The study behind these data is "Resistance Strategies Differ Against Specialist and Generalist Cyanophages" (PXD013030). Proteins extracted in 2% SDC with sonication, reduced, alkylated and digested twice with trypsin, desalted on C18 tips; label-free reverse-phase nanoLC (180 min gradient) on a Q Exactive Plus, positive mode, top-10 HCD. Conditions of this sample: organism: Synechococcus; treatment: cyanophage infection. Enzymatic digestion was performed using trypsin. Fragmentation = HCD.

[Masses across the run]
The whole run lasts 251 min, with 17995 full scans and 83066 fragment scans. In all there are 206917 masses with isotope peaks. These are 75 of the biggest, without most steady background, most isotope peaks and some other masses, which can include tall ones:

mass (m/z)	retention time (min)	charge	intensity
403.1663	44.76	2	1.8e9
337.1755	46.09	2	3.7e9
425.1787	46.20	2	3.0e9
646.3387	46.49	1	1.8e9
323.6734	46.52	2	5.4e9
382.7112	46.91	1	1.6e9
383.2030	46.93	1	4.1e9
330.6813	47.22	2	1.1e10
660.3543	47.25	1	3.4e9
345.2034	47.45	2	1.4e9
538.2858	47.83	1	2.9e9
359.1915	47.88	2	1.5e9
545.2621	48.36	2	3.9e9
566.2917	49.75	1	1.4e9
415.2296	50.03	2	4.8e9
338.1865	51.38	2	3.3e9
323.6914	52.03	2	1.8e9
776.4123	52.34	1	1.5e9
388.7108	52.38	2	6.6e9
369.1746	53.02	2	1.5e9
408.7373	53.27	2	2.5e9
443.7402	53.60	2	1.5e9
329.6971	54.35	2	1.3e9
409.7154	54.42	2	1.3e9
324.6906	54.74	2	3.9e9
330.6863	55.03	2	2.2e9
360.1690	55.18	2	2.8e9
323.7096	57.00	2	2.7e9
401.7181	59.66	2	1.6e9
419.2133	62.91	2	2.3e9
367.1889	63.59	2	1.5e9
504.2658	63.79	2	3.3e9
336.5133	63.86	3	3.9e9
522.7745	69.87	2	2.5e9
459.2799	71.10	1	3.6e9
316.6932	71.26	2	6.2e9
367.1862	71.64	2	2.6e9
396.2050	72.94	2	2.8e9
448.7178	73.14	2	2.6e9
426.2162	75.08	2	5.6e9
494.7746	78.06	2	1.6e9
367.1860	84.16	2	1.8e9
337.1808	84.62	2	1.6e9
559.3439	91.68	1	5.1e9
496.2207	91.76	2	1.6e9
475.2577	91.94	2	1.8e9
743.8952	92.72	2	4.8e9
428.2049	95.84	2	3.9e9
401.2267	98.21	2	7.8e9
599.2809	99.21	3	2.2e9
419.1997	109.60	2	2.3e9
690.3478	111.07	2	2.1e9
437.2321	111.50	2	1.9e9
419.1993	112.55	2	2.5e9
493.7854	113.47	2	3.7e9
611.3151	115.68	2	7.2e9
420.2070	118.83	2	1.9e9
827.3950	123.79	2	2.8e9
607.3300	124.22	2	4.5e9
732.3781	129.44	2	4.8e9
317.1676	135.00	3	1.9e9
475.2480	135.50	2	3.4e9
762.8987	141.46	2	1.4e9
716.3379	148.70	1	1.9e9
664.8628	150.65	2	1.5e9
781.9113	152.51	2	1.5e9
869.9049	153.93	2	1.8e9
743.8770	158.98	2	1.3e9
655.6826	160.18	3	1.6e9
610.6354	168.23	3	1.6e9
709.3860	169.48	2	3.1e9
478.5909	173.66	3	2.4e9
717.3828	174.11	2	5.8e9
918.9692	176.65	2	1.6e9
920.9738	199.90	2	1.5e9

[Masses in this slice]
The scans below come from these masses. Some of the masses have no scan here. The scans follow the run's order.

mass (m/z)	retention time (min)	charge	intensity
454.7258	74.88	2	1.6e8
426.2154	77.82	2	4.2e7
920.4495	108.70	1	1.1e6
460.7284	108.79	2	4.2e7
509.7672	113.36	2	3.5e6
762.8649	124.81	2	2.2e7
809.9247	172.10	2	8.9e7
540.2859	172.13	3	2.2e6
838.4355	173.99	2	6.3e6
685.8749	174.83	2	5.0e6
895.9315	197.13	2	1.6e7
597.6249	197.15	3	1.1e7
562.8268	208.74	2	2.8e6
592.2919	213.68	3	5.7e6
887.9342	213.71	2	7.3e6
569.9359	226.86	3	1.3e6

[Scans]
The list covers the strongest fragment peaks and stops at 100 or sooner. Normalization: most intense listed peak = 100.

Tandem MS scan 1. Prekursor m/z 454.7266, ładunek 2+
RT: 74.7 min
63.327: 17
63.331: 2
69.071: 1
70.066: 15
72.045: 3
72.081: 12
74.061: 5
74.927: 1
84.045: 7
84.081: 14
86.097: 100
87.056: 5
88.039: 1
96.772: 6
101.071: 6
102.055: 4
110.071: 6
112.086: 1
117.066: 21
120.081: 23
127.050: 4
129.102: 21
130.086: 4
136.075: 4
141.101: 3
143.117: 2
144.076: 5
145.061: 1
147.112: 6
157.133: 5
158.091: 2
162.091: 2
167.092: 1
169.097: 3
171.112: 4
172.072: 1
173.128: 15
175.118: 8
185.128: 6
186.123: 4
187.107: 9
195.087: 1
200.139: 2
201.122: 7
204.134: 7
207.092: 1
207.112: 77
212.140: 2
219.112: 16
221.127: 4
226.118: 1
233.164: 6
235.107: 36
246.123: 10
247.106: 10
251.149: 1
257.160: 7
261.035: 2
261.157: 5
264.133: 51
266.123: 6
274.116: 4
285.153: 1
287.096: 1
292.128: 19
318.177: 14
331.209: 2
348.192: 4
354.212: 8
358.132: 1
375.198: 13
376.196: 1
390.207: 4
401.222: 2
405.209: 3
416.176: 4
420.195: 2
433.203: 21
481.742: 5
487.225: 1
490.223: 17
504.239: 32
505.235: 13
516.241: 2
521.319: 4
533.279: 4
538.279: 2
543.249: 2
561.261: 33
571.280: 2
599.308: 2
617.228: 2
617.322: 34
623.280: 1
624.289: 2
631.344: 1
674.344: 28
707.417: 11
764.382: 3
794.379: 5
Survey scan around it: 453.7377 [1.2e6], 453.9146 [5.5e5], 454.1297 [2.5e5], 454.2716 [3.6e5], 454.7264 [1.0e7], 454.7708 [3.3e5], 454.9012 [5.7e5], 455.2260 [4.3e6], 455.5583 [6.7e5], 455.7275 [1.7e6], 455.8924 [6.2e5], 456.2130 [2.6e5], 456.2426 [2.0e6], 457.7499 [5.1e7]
Peak assignments:
- 86.10: immonium L/I
- 264.13: a2
- 617.32: y6
- 504.24: y5
- 120.08: immonium F
- 433.20: y4
- 117.07: a1
- 129.10: y1-H2O
- 292.13: b2
- 84.08: immonium K-NH3
- 318.18: y3
- 147.11: y1
- 261.16: y2
- 87.06: immonium N
- 274.12: b2-H2O
- 416.18: y4-NH3
- 130.09: y1-NH3
- 405.21: b3
- 599.31: y6-H2O
- 145.06: b1
- 88.04: immonium D
- 358.13: internal ADGN
- 287.10: internal DGN
Likeliest peptide: (cam)-SFIADGNK
Probability: 70%
Alternative assignments: SFIADGNK(cam) [5%]; other [25%]
Positional isomers that this scan does not fully resolve.

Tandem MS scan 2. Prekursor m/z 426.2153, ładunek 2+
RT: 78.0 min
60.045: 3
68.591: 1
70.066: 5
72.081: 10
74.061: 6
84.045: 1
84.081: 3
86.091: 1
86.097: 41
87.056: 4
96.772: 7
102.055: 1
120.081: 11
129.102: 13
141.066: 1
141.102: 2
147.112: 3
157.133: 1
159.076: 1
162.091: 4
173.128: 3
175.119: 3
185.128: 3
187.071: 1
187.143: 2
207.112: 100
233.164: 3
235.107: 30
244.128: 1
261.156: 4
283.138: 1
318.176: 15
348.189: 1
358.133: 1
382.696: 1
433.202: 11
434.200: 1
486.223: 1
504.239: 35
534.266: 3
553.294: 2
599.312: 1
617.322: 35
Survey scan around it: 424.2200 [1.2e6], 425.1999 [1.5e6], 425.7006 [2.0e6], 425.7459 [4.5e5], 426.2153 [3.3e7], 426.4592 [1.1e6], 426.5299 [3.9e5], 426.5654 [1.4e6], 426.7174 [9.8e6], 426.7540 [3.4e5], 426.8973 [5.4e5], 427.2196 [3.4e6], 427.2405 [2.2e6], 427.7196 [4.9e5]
Peak assignments:
- 207.11: a2
- 86.10: immonium L/I
- 617.32: y6
- 504.24: y5
- 235.11: b2
- 318.18: y3
- 129.10: y1-H2O
- 120.08: immonium F
- 433.20: y4
- 261.16: y2
- 87.06: immonium N
- 84.08: immonium K-NH3
- 185.13: internal IA
- 60.05: a1
- 147.11: y1
- 159.08: internal AD-CO
- 187.07: internal AD
- 348.19: b3
- 157.13: internal IA-CO
- 599.31: y6-H2O
- 244.13: y2-NH3
- 486.22: y5-H2O
- 382.70: y7²⁺
- 358.13: internal ADGN
Likeliest peptide: SFIADGNK
Probability: 99%

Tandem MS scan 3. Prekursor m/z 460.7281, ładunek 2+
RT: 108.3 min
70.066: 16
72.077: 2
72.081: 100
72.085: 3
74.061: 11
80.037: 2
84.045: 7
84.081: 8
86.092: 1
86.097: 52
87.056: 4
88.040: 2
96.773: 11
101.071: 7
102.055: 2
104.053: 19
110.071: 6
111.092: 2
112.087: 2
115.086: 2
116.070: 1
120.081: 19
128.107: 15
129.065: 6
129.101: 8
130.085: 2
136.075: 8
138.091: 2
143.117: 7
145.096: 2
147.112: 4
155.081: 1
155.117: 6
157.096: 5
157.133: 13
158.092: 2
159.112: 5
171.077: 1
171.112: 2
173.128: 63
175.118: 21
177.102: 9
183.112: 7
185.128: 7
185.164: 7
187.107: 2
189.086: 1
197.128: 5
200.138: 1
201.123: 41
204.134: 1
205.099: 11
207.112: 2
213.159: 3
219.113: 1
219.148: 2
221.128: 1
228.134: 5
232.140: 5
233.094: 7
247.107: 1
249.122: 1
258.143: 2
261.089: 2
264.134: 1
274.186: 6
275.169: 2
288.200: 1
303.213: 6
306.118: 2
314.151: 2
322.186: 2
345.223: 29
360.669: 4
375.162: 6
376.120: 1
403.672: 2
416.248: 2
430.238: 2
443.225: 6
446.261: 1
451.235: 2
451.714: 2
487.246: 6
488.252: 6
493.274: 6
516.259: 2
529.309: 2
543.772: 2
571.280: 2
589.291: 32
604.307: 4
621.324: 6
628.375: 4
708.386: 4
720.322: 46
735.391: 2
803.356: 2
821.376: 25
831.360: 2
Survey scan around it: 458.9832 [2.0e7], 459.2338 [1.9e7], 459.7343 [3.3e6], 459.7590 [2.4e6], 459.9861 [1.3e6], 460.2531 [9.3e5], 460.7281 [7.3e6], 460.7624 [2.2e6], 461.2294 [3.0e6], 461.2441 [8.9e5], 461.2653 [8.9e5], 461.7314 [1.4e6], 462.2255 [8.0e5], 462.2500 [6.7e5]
Peak assignments:
- 72.08: immonium V
- 173.13: a2
- 86.10: immonium L/I
- 201.12: b2
- 589.29: y5
- 345.22: y3
- 821.38: y7
- 175.12: y1
- 104.05: immonium M
- 74.06: immonium T
- 205.10: internal TM-CO
- 233.09: internal TM
- 84.05: immonium E-H2O
- 183.11: b2-H2O
- 143.12: internal LG-CO
- 443.23: y4-NH3
- 232.14: y2
- 360.67: y6²⁺
- 171.11: internal LG
- 571.28: y5-H2O
- 158.09: y1-NH3
- 261.09: internal ME
- 88.04: immonium D
- 314.15: b3-H2O
- 102.06: immonium E
- 112.09: immonium R-NH3
Likeliest peptide: VTMEDLGR
Probability: 95%

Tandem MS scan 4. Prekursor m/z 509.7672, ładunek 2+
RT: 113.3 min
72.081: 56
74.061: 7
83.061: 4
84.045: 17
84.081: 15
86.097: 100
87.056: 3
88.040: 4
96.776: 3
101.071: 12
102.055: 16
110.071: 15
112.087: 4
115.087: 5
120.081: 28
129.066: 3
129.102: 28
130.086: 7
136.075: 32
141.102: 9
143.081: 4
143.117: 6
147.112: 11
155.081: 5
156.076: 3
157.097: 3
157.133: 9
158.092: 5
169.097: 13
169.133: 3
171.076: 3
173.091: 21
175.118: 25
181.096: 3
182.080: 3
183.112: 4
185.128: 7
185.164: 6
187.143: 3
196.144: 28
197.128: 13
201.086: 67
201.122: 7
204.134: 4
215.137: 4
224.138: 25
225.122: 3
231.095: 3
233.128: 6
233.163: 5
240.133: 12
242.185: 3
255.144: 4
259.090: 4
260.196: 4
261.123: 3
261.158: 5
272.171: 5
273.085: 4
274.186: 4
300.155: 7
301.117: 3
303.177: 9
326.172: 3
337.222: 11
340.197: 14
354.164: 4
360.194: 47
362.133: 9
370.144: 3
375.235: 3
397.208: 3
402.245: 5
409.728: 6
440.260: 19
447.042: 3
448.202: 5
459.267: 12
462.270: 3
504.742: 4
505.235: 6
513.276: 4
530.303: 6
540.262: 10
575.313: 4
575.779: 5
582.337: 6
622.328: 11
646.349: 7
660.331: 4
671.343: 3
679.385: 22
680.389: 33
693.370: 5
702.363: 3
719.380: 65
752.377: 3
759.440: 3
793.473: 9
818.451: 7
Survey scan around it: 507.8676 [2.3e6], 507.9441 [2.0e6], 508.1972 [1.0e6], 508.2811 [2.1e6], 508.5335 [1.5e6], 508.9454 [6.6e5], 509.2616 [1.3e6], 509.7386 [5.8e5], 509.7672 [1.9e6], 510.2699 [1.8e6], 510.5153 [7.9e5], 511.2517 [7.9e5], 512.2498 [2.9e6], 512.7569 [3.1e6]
Peak assignments:
- 86.10: immonium L/I
- 201.09: b2
- 719.38: y6
- 72.08: immonium V
- 360.19: y6²⁺
- 136.08: immonium Y
- 175.12: y1
- 173.09: a2
- 84.05: immonium E-H2O
- 102.06: immonium E
- 197.13: internal VP
- 459.27: y4
- 622.33: y5
- 300.16: b3
- 818.45: y7
- 233.13: internal PY-CO
- 409.73: y7²⁺
- 402.25: y3
- 158.09: y1-NH3
- 112.09: immonium R-NH3
- 169.13: internal VP-CO
- 261.12: internal PY
- 397.21: b4
- 326.17: internal EVP
- 87.06: immonium N
Likeliest peptide: AEVPYGLNR
Probability: 99%

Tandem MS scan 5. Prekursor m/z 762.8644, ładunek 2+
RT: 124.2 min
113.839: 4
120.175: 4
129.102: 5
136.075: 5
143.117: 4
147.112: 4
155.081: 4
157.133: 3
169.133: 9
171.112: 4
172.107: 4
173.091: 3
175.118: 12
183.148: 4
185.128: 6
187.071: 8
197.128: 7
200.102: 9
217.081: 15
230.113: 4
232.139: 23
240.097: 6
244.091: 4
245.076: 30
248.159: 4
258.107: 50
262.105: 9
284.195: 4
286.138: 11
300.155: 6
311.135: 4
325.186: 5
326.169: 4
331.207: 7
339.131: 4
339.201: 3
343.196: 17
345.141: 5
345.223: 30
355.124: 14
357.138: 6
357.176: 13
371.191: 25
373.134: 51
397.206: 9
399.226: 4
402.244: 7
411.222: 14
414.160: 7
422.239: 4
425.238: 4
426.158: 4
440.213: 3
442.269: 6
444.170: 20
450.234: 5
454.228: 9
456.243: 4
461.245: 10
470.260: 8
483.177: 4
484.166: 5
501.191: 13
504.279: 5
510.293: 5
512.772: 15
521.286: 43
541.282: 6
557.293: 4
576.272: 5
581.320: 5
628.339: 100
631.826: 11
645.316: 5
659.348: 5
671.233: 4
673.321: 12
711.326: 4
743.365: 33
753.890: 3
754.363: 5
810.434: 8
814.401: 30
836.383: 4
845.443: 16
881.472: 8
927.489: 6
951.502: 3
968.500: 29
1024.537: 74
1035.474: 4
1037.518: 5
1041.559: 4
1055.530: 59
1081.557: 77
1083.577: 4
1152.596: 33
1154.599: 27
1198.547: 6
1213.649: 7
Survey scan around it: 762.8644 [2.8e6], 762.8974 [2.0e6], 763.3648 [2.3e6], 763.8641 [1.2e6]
Peak assignments:
- 628.34: y6
- 1081.56: y11
- 1024.54: y10
- 373.13: b3
- 258.11: internal EQ
- 743.37: y7
- 1152.60: y12
- 245.08: b2
- 814.40: y8
- 232.14: y2
- 444.17: b4
- 512.77: y10²⁺
- 217.08: a2
- 355.12: b3-H2O
- 501.19: b5
- 357.18: internal EAVG
- 175.12: y1
- 631.83: y13-H2O²⁺
- 200.10: internal QA
- 454.23: internal PEAVG
- 397.21: internal PLAD
- 187.07: internal AD
- 331.21: y3
- 402.24: y4
- 240.10: internal EQ-H2O
- 541.28: y11²⁺
- 185.13: internal LA
- 927.49: y9
- 300.16: internal LAD
- 345.14: a3
- 484.17: b5-NH3
- 230.11: internal EQ-CO
- 483.18: b5-H2O
- 143.12: internal AV-CO
- 155.08: internal GP
- 711.33: b7
- 172.11: internal QA-CO
- 171.11: internal AV
- 426.16: b4-H2O
- 339.20: internal AGPL
- 157.13: internal LA-CO
Likeliest peptide: DEQAGPLADPEAVGR
Probability: 99%

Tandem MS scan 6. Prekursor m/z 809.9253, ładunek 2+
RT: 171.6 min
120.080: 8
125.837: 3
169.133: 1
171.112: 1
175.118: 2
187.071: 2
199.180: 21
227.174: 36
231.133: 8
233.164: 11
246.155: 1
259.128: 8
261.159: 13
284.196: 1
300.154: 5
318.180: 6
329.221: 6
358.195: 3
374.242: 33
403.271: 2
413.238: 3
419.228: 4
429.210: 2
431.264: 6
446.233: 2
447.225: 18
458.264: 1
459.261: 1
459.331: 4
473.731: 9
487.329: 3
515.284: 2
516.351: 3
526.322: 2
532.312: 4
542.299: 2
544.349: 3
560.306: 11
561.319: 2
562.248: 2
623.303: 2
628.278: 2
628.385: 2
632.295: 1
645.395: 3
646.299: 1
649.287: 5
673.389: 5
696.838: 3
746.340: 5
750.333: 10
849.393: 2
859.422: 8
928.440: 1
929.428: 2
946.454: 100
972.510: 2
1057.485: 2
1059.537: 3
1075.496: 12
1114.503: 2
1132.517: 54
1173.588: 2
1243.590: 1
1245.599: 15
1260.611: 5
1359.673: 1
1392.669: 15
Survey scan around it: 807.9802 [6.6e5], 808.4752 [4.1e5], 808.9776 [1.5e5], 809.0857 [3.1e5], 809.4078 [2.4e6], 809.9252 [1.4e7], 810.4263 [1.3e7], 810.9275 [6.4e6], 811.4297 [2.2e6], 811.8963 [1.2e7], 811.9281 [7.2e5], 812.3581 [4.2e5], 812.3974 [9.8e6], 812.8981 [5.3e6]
Peak assignments:
- 946.45: y9
- 1132.52: y11
- 227.17: b2
- 374.24: b3
- 199.18: a2
- 447.23: y4
- 1245.60: y12
- 1392.67: y13
- 261.16: internal IF
- 1075.50: y10
- 233.16: internal IF-CO
- 750.33: y7
- 473.73: y9²⁺
- 120.08: immonium F
- 318.18: internal FLG
- 431.26: internal IFLG
- 649.29: y6
- 300.15: internal LGE
- 673.39: b6
- 459.33: a4
- 645.40: a6
- 544.35: b5
- 696.84: y13²⁺
- 487.33: b4
- 516.35: a5
- 1114.50: y11-H2O
- 175.12: y1
- 929.43: y9-NH3
- 187.07: internal GE
- 1057.49: y10-H2O
- 623.30: y12²⁺
- 171.11: internal LG
- 928.44: y9-H2O
Likeliest peptide: IIFLGEPVTSDSANR
Probability: 99%

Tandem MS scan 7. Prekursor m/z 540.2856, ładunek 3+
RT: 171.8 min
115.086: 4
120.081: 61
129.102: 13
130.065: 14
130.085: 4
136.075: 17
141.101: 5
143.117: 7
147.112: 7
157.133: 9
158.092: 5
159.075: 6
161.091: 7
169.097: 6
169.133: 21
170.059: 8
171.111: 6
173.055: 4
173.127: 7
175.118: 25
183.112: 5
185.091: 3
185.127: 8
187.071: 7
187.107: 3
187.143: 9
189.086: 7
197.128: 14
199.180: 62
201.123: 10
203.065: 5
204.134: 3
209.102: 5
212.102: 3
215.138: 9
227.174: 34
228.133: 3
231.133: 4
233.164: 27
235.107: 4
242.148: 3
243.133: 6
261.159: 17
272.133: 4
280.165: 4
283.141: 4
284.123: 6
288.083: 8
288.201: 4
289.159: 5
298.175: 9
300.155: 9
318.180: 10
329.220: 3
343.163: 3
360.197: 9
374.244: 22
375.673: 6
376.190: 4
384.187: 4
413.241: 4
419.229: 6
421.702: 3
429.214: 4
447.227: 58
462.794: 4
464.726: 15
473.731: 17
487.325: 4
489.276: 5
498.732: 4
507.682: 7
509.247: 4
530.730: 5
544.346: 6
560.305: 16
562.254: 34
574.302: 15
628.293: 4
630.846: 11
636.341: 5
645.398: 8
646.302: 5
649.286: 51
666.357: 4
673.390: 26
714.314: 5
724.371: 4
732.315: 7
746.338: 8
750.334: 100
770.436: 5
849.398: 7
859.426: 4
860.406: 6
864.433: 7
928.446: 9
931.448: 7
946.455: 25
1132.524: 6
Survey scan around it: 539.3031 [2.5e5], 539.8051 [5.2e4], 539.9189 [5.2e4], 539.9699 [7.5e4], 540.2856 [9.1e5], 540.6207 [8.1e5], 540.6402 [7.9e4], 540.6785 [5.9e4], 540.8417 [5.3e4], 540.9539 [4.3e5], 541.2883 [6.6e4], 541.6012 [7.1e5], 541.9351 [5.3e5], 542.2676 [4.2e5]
The same neutral mass as scan 6, at another charge and at about the same time. Shared peaks include scan 6's b6, y1, y4, y6, y7, y9, y9²⁺ and y11.
Peak assignments:
- 750.33: y7
- 199.18: a2
- 120.08: immonium F
- 447.23: y4
- 649.29: y6
- 227.17: b2
- 562.25: y5
- 233.16: internal IF-CO
- 673.39: b6
- 175.12: y1
- 946.46: y9
- 374.24: b3
- 169.13: internal PV-CO
- 261.16: internal IF
- 473.73: y9²⁺
- 464.73: y9-H2O²⁺
- 197.13: internal PV
- 318.18: internal FLG
- 201.12: internal VT
- 300.16: internal LGE
- 298.18: internal PVT
- 928.45: y9-H2O
- 360.20: y3
- 645.40: a6
- 849.40: y8
- 143.12: internal LG-CO
- 189.09: internal TS
- 187.07: internal GE
- 161.09: internal TS-CO
- 732.32: y7-H2O
- 173.13: internal VT-CO
- 1132.52: y11
- 544.35: b5
- 159.08: internal SA
- 375.67: y7²⁺
- 171.11: internal LG
- 284.12: internal GEP
- 770.44: b7
- 203.07: internal SD
- 289.16: y2
- 183.11: internal VT-H2O
- 158.09: y1-NH3
- 487.33: b4
- 280.17: internal PVT-H2O
- 429.21: y4-H2O
- 272.13: y2-NH3
Likeliest peptide: IIFLGEPVTSDSANR
Probability: 99%

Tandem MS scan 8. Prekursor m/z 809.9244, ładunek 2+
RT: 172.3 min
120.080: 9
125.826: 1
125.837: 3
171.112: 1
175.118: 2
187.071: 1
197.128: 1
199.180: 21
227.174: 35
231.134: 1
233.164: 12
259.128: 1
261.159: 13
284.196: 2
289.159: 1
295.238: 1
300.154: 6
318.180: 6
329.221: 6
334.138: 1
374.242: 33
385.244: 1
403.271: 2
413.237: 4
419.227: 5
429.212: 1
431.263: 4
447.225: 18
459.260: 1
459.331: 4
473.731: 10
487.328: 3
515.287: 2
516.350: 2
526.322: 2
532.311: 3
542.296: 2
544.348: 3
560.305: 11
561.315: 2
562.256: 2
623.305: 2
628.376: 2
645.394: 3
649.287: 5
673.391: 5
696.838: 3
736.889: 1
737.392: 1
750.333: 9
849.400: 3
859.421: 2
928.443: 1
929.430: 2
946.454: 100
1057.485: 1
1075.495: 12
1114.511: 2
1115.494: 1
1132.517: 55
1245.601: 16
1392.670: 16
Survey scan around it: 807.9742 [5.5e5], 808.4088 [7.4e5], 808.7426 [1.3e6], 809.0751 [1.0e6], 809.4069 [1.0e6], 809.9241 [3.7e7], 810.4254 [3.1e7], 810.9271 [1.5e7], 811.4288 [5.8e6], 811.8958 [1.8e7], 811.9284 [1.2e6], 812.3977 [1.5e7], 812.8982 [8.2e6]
Same neutral mass as scan 7, at another charge. The peaks in common include scan 7's y4, y5, y6, y7, y8, y9, y9²⁺ and y11.
Peak assignments:
- 946.45: y9
- 1132.52: y11
- 227.17: b2
- 374.24: b3
- 199.18: a2
- 447.23: y4
- 1392.67: y13
- 1245.60: y12
- 261.16: internal IF
- 1075.50: y10
- 233.16: internal IF-CO
- 473.73: y9²⁺
- 120.08: immonium F
- 750.33: y7
- 300.15: internal LGE
- 318.18: internal FLG
- 649.29: y6
- 673.39: b6
- 431.26: internal IFLG
- 459.33: a4
- 849.40: y8
- 645.39: a6
- 487.33: b4
- 696.84: y13²⁺
- 544.35: b5
- 562.26: y5
- 623.31: y12²⁺
- 929.43: y9-NH3
- 516.35: a5
- 175.12: y1
- 1114.51: y11-H2O
- 1115.49: y11-NH3
- 171.11: internal LG
- 928.44: y9-H2O
- 1057.49: y10-H2O
- 289.16: y2
- 187.07: internal GE
- 197.13: internal PV
Likeliest peptide: IIFLGEPVTSDSANR
Probability: 99%

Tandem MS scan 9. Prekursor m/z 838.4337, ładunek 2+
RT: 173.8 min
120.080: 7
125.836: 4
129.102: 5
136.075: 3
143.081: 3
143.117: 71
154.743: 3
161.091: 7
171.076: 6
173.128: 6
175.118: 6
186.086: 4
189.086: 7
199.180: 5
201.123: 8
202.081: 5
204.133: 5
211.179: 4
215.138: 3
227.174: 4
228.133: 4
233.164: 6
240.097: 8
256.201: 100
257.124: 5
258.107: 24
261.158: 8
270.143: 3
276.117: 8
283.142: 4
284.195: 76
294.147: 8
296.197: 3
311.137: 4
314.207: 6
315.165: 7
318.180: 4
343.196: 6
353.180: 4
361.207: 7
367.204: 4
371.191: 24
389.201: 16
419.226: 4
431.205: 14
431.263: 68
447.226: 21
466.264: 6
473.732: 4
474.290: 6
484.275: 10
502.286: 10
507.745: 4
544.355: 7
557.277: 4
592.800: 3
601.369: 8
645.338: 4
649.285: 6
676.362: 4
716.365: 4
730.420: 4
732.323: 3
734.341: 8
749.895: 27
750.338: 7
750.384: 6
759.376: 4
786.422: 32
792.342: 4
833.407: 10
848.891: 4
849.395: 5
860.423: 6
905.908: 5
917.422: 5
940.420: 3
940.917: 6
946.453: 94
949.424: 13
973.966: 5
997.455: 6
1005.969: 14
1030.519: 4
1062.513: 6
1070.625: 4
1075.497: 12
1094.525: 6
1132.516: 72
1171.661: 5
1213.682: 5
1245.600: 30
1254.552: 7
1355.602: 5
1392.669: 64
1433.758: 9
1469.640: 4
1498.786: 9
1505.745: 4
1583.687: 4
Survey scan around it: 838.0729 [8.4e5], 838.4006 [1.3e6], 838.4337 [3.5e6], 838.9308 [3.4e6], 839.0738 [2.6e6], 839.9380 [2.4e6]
Against scan 6, the neutral mass is about 57.02 Da heavier. The peaks in common include that scan's y6, y7, y9, y9²⁺, y10, y11, y12 and y13. Moved by the same mass: scan 6's b2 to 284.20, b3 to 431.26, b4 to 544.36, b5 to 601.37.
Peak assignments:
- 256.20: a2
- 946.45: y9
- 284.20: b2
- 1132.52: y11
- 143.12: a1
- 431.26: b3
- 1392.67: y13
- 1245.60: y12
- 447.23: y4
- 1075.50: y10
- 261.16: internal IF
- 201.12: internal VT
- 601.37: b5
- 120.08: immonium F
- 189.09: internal TS
- 161.09: internal TS-CO
- 750.34: y7
- 544.36: b4
- 233.16: internal IF-CO
- 649.29: y6
- 175.12: y1
- 171.08: internal TS-H2O
- 173.13: internal VT-CO
- 849.40: y8
- 473.73: y9²⁺
- 318.18: internal FLG
- 186.09: internal AN
- 1505.75: y14
- 732.32: y7-H2O
Likeliest peptide: (cam)-IIFLGEPVTSDSANR
Probability: 85%
Alternative assignments: other [15%]

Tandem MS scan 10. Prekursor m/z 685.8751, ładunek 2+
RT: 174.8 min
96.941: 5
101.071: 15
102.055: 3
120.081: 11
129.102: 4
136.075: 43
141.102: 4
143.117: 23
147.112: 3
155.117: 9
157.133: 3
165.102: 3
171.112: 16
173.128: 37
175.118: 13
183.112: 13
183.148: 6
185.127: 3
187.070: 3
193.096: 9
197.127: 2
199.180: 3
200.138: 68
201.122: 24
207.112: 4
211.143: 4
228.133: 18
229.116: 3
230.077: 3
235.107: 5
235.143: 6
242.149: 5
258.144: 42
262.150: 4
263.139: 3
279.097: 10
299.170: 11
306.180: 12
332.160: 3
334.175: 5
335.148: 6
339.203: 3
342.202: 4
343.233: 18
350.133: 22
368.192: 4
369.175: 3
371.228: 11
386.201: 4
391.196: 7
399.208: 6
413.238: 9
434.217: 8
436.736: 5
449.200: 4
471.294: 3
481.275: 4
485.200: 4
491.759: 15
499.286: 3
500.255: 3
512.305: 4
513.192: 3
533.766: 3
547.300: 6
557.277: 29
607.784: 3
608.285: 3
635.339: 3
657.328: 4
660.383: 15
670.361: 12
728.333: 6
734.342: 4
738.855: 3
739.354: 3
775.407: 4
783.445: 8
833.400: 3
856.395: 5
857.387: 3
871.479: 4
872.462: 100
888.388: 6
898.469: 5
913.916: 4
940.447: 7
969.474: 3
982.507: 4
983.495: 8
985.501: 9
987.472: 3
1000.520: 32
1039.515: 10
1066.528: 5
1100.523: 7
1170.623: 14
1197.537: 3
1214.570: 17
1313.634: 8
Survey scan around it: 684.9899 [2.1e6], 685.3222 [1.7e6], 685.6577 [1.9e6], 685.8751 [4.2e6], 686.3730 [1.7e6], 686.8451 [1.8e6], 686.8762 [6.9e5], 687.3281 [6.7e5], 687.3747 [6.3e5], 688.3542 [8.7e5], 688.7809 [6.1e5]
Peak assignments:
- 872.46: y7
- 258.14: b3
- 173.13: a2
- 1000.52: y8
- 201.12: b2
- 343.23: a4
- 101.07: immonium Q
- 491.76: y8-H2O²⁺
- 660.38: y5
- 1170.62: y10
- 175.12: y1
- 183.11: b2-H2O
- 371.23: b4
- 299.17: internal GIQ
- 434.22: y3
- 983.50: y8-NH3
- 335.15: y2
- 547.30: y4
- 436.74: y7²⁺
- 775.41: y6
- 342.20: internal DLL
- 982.51: y8-H2O
- 481.28: b5-H2O
- 499.29: b5
- 339.20: internal IQP
Likeliest peptide: SIGIQPDLLVC(cam)R
Probability: 70%
Alternative assignments: SIGIQPDILVC(cam)R [30%]
I/L variants: identical fragment masses.

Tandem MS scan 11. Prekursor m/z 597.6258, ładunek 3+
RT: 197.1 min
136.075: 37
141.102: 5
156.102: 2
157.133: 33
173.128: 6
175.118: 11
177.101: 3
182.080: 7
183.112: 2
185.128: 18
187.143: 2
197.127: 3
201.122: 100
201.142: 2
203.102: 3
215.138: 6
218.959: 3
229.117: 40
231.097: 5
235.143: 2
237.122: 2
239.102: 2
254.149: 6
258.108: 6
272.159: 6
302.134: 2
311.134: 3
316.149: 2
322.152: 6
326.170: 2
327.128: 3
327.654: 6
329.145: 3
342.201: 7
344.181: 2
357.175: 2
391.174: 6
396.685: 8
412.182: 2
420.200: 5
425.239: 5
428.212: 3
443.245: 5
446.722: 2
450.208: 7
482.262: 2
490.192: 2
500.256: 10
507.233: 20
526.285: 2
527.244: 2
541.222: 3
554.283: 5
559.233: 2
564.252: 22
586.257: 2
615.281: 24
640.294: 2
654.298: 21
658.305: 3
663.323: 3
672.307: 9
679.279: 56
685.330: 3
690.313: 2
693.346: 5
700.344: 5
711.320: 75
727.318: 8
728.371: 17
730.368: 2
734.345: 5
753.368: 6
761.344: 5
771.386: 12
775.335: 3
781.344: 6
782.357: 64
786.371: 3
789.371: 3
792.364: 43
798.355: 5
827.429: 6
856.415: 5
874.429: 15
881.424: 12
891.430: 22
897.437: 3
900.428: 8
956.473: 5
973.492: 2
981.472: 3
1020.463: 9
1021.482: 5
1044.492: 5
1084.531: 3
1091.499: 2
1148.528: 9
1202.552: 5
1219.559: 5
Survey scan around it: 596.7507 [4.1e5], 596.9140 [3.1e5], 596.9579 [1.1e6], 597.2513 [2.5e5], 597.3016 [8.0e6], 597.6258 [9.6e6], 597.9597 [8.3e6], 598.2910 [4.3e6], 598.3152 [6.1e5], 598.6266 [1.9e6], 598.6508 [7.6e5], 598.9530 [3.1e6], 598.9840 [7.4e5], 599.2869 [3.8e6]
Peak assignments:
- 201.12: a2
- 679.28: y5
- 792.36: y6
- 229.12: b2
- 615.28: y5-CH4SO
- 564.25: y4
- 891.43: y7
- 771.39: b8
- 175.12: y1
- 500.26: y4-CH4SO
- 1020.46: y8
- 1148.53: y10
- 396.69: y6²⁺
- 900.43: b9
- 342.20: b3
- 450.21: y3
- 753.37: b8-H2O
- 258.11: internal EAG
- 827.43: y7-CH4SO
- 322.15: y2
- 215.14: internal LT
- 231.10: internal TE
- 1219.56: y11
- 425.24: b4-H2O
- 700.34: b7
- 554.28: b5-H2O
- 956.47: y8-CH4SO
- 443.25: b4
- 1202.55: y11-NH3
- 775.34: y6-NH3
- 197.13: internal LT-H2O
- 329.15: internal EAGA
- 981.47: b10-H2O
- 203.10: internal TE-CO
- 1084.53: y10-CH4SO
- 187.14: internal LT-CO
- 357.18: internal GAEV
- 326.17: internal LTE-H2O
- 302.13: internal TEA
- 1091.50: y9
- 344.18: internal LTE
Likeliest peptide: DILTEAGAEVLDNQM(ox)R
Probability: 99%

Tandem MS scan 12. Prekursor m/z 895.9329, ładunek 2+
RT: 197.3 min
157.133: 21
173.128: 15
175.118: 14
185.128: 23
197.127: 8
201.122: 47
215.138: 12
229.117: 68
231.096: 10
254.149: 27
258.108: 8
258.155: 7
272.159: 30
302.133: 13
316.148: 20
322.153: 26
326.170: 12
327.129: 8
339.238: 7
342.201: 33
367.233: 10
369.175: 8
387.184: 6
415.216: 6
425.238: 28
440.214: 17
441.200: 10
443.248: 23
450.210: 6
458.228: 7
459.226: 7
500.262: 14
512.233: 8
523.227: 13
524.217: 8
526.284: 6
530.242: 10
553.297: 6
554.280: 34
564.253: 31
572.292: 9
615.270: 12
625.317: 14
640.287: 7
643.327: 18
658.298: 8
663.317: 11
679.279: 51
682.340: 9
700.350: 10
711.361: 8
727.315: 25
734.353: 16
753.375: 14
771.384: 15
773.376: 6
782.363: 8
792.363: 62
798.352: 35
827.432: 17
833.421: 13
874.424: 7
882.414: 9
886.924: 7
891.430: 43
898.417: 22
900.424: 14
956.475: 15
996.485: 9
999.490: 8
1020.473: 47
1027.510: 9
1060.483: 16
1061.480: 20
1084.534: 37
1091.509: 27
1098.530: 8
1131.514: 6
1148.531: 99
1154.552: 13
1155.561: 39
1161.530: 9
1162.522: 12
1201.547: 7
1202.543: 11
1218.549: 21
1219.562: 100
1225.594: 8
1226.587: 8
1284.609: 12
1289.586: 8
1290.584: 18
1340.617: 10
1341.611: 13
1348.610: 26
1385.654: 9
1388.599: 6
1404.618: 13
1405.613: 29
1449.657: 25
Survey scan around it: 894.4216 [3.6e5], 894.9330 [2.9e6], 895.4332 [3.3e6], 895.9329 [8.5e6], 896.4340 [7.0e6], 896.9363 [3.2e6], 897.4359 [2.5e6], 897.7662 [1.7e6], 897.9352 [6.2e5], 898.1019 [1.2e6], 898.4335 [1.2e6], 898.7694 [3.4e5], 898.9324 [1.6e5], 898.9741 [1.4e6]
The same neutral mass as scan 11, at another charge and at about the same time. Shared peaks include that scan's y4, y5, y6, y7, y8, y9, y10 and y11.
Peak assignments:
- 1219.56: y11
- 1148.53: y10
- 229.12: b2
- 792.36: y6
- 679.28: y5
- 1020.47: y8
- 201.12: a2
- 891.43: y7
- 1084.53: y10-CH4SO
- 554.28: b5-H2O
- 342.20: b3
- 564.25: y4
- 425.24: b4-H2O
- 1091.51: y9
- 1348.61: y12
- 322.15: y2
- 1449.66: y13
- 443.25: b4
- 643.33: b6
- 827.43: y7-CH4SO
- 956.48: y8-CH4SO
- 771.38: b8
- 625.32: b6-H2O
- 900.42: b9
- 175.12: y1
- 753.38: b8-H2O
- 302.13: internal TEA
- 215.14: internal LT
- 1284.61: y12-CH4SO
- 1202.54: y11-NH3
- 700.35: b7
- 231.10: internal TE
- 882.41: b9-H2O
- 572.29: b5
- 1027.51: y9-CH4SO
- 682.34: b7-H2O
- 1385.65: y13-CH4SO
- 197.13: internal LT-H2O
- 258.11: internal EAG
- 999.49: b10
- 258.16: y2-CH4SO
- 886.92: prec-H2O²⁺
- 1201.55: y11-H2O
- 450.21: y3
- 415.22: internal LTEA
- 1131.51: y10-NH3
Likeliest peptide: DILTEAGAEVLDNQM(ox)R
Probability: 99%

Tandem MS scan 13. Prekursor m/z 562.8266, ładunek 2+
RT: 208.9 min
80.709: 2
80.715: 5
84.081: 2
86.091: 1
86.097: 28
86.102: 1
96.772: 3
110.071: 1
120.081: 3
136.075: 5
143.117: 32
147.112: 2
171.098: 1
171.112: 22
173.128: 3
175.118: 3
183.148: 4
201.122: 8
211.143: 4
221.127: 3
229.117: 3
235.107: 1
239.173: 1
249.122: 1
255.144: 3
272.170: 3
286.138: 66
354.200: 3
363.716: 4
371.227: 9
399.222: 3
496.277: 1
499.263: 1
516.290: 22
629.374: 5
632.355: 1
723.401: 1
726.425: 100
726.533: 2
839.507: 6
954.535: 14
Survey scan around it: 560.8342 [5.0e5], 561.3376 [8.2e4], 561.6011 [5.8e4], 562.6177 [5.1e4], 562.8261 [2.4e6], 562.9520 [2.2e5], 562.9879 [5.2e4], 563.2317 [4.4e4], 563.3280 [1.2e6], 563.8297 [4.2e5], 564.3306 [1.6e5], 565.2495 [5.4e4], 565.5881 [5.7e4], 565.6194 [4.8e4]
Peak assignments:
- 726.43: y6
- 286.14: b3
- 143.12: a2
- 86.10: immonium L/I
- 171.11: b2
- 516.29: y4
- 954.54: y8
- 371.23: a4
- 201.12: internal ID-CO
- 839.51: y7
- 629.37: y5
- 363.72: y6²⁺
- 183.15: internal LP-CO
- 211.14: internal LP
- 255.14: y2-NH3
- 120.08: immonium F
- 175.12: y1
- 399.22: b4
- 272.17: y2
- 229.12: internal ID
- 496.28: b5
- 499.26: y4-NH3
Likeliest peptide: GIDLPLPFPR
Probability: 99%

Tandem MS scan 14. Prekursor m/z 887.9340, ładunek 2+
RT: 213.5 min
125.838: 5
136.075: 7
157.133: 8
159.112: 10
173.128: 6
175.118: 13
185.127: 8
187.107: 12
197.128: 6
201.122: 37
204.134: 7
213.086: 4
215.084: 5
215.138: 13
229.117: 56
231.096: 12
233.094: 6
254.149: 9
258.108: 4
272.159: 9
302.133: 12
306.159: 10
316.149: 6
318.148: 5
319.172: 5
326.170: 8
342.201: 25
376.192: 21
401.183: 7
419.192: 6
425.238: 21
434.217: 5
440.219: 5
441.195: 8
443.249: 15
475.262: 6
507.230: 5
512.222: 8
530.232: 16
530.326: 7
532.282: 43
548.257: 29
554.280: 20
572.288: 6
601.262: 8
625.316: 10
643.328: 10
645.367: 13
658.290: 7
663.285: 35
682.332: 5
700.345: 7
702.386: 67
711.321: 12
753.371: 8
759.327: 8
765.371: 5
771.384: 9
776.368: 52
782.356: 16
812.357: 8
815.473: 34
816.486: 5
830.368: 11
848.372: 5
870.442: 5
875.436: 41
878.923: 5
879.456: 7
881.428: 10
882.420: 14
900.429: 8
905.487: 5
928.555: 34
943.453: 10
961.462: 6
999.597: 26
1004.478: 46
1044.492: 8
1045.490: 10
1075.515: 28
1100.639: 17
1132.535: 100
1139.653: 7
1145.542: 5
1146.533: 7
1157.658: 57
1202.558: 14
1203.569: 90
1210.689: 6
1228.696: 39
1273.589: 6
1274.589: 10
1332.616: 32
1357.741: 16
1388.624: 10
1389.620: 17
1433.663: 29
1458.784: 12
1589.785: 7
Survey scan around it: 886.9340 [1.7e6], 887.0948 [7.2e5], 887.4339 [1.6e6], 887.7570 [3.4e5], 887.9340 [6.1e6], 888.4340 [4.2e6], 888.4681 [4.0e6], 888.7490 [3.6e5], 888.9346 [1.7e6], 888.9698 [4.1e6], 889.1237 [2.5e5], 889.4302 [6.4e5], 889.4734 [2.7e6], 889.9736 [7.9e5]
Relative to scan 12, the neutral mass is about 16.00 Da lighter. Recurring here: scan 12's b3, b4, b5, b6, b7, b8, b9 and y1. Shifted by that mass: that scan's y2 to 306.16, y3 to 434.22, y4 to 548.26, y5 to 663.29, y6 to 776.37.
Peak assignments:
- 1132.54: y10
- 1203.57: y11
- 229.12: b2
- 776.37: y6
- 1004.48: y8
- 875.44: y7
- 201.12: a2
- 663.29: y5
- 1332.62: y12
- 548.26: y4
- 1433.66: y13
- 1075.52: y9
- 342.20: b3
- 425.24: b4-H2O
- 554.28: b5-H2O
- 443.25: b4
- 882.42: b9-H2O
- 215.14: internal LT
- 175.12: y1
- 231.10: internal TE
- 302.13: internal TEA
- 643.33: b6
- 625.32: b6-H2O
- 306.16: y2
- 771.38: b8
- 753.37: b8-H2O
- 900.43: b9
- 700.35: b7
- 572.29: b5
- 197.13: internal LT-H2O
- 682.33: b7-H2O
- 765.37: y14-NH3²⁺
- 434.22: y3
- 878.92: prec-H2O²⁺
- 213.09: internal TE-H2O
- 258.11: internal EAG
Likeliest peptide: DILTEAGAEVLDNQMR
Probability: 99%

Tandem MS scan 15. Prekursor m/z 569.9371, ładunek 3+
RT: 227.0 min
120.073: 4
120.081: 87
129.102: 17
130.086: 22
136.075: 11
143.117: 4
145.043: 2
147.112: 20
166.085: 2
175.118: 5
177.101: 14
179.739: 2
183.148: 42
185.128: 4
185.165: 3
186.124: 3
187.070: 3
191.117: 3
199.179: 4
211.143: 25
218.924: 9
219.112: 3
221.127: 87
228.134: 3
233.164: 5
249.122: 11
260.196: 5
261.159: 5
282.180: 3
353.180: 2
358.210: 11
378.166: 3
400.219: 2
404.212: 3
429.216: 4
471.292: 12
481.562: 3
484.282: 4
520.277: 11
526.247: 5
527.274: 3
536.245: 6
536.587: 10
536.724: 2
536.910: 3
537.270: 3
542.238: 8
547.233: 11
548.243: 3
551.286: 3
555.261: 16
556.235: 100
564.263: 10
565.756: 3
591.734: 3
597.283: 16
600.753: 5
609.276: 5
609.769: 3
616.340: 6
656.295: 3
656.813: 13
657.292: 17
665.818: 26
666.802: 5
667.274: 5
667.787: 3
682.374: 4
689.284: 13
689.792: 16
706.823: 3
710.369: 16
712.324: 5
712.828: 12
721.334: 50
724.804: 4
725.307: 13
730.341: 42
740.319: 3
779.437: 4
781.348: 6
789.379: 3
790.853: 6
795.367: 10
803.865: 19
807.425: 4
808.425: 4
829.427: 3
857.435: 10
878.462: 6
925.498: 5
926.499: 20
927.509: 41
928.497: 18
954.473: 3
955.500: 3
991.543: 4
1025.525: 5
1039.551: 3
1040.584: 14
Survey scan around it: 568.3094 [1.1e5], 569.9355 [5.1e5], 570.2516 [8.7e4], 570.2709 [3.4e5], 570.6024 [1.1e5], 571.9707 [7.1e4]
Peak assignments:
- 221.13: a2
- 120.08: immonium F
- 721.33: y12-H2O²⁺
- 730.34: y12²⁺
- 665.82: y11²⁺
- 130.09: y1-NH3
- 147.11: y1
- 803.87: y13²⁺
- 129.10: y1-H2O
- 597.28: y5
- 656.81: y11-H2O²⁺
- 249.12: b2
- 136.08: immonium Y
- 564.26: prec-NH3³⁺
- 795.37: y13-NH3²⁺
- 536.25: internal SWYV
- 609.28: y10²⁺
- 260.20: y2
- 378.17: b3
- 565.76: y9²⁺
Likeliest peptide: TFELSPSWYVEALK, carrying a calcium ion in place of two protons (+37.947 Da) at an undetermined site
Probability: 90%

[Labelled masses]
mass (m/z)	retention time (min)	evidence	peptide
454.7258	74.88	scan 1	(cam)-SFIADGNK (uncertain)
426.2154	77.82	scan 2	SFIADGNK
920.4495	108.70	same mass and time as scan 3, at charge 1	VTMEDLGR
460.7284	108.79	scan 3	VTMEDLGR
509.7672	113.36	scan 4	AEVPYGLNR
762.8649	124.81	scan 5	DEQAGPLADPEAVGR
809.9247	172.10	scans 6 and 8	IIFLGEPVTSDSANR
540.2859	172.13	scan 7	IIFLGEPVTSDSANR
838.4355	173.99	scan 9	(cam)-IIFLGEPVTSDSANR
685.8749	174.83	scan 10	SIGIQPDLLVC(cam)R (I or L uncertain)
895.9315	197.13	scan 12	DILTEAGAEVLDNQM(ox)R
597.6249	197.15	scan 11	DILTEAGAEVLDNQM(ox)R
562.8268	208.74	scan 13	GIDLPLPFPR
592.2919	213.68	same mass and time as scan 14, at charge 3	DILTEAGAEVLDNQMR
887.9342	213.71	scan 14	DILTEAGAEVLDNQMR
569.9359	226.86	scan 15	TFELSPSWYVEALK with a calcium ion in place of two protons (+37.947 Da); the site is not settled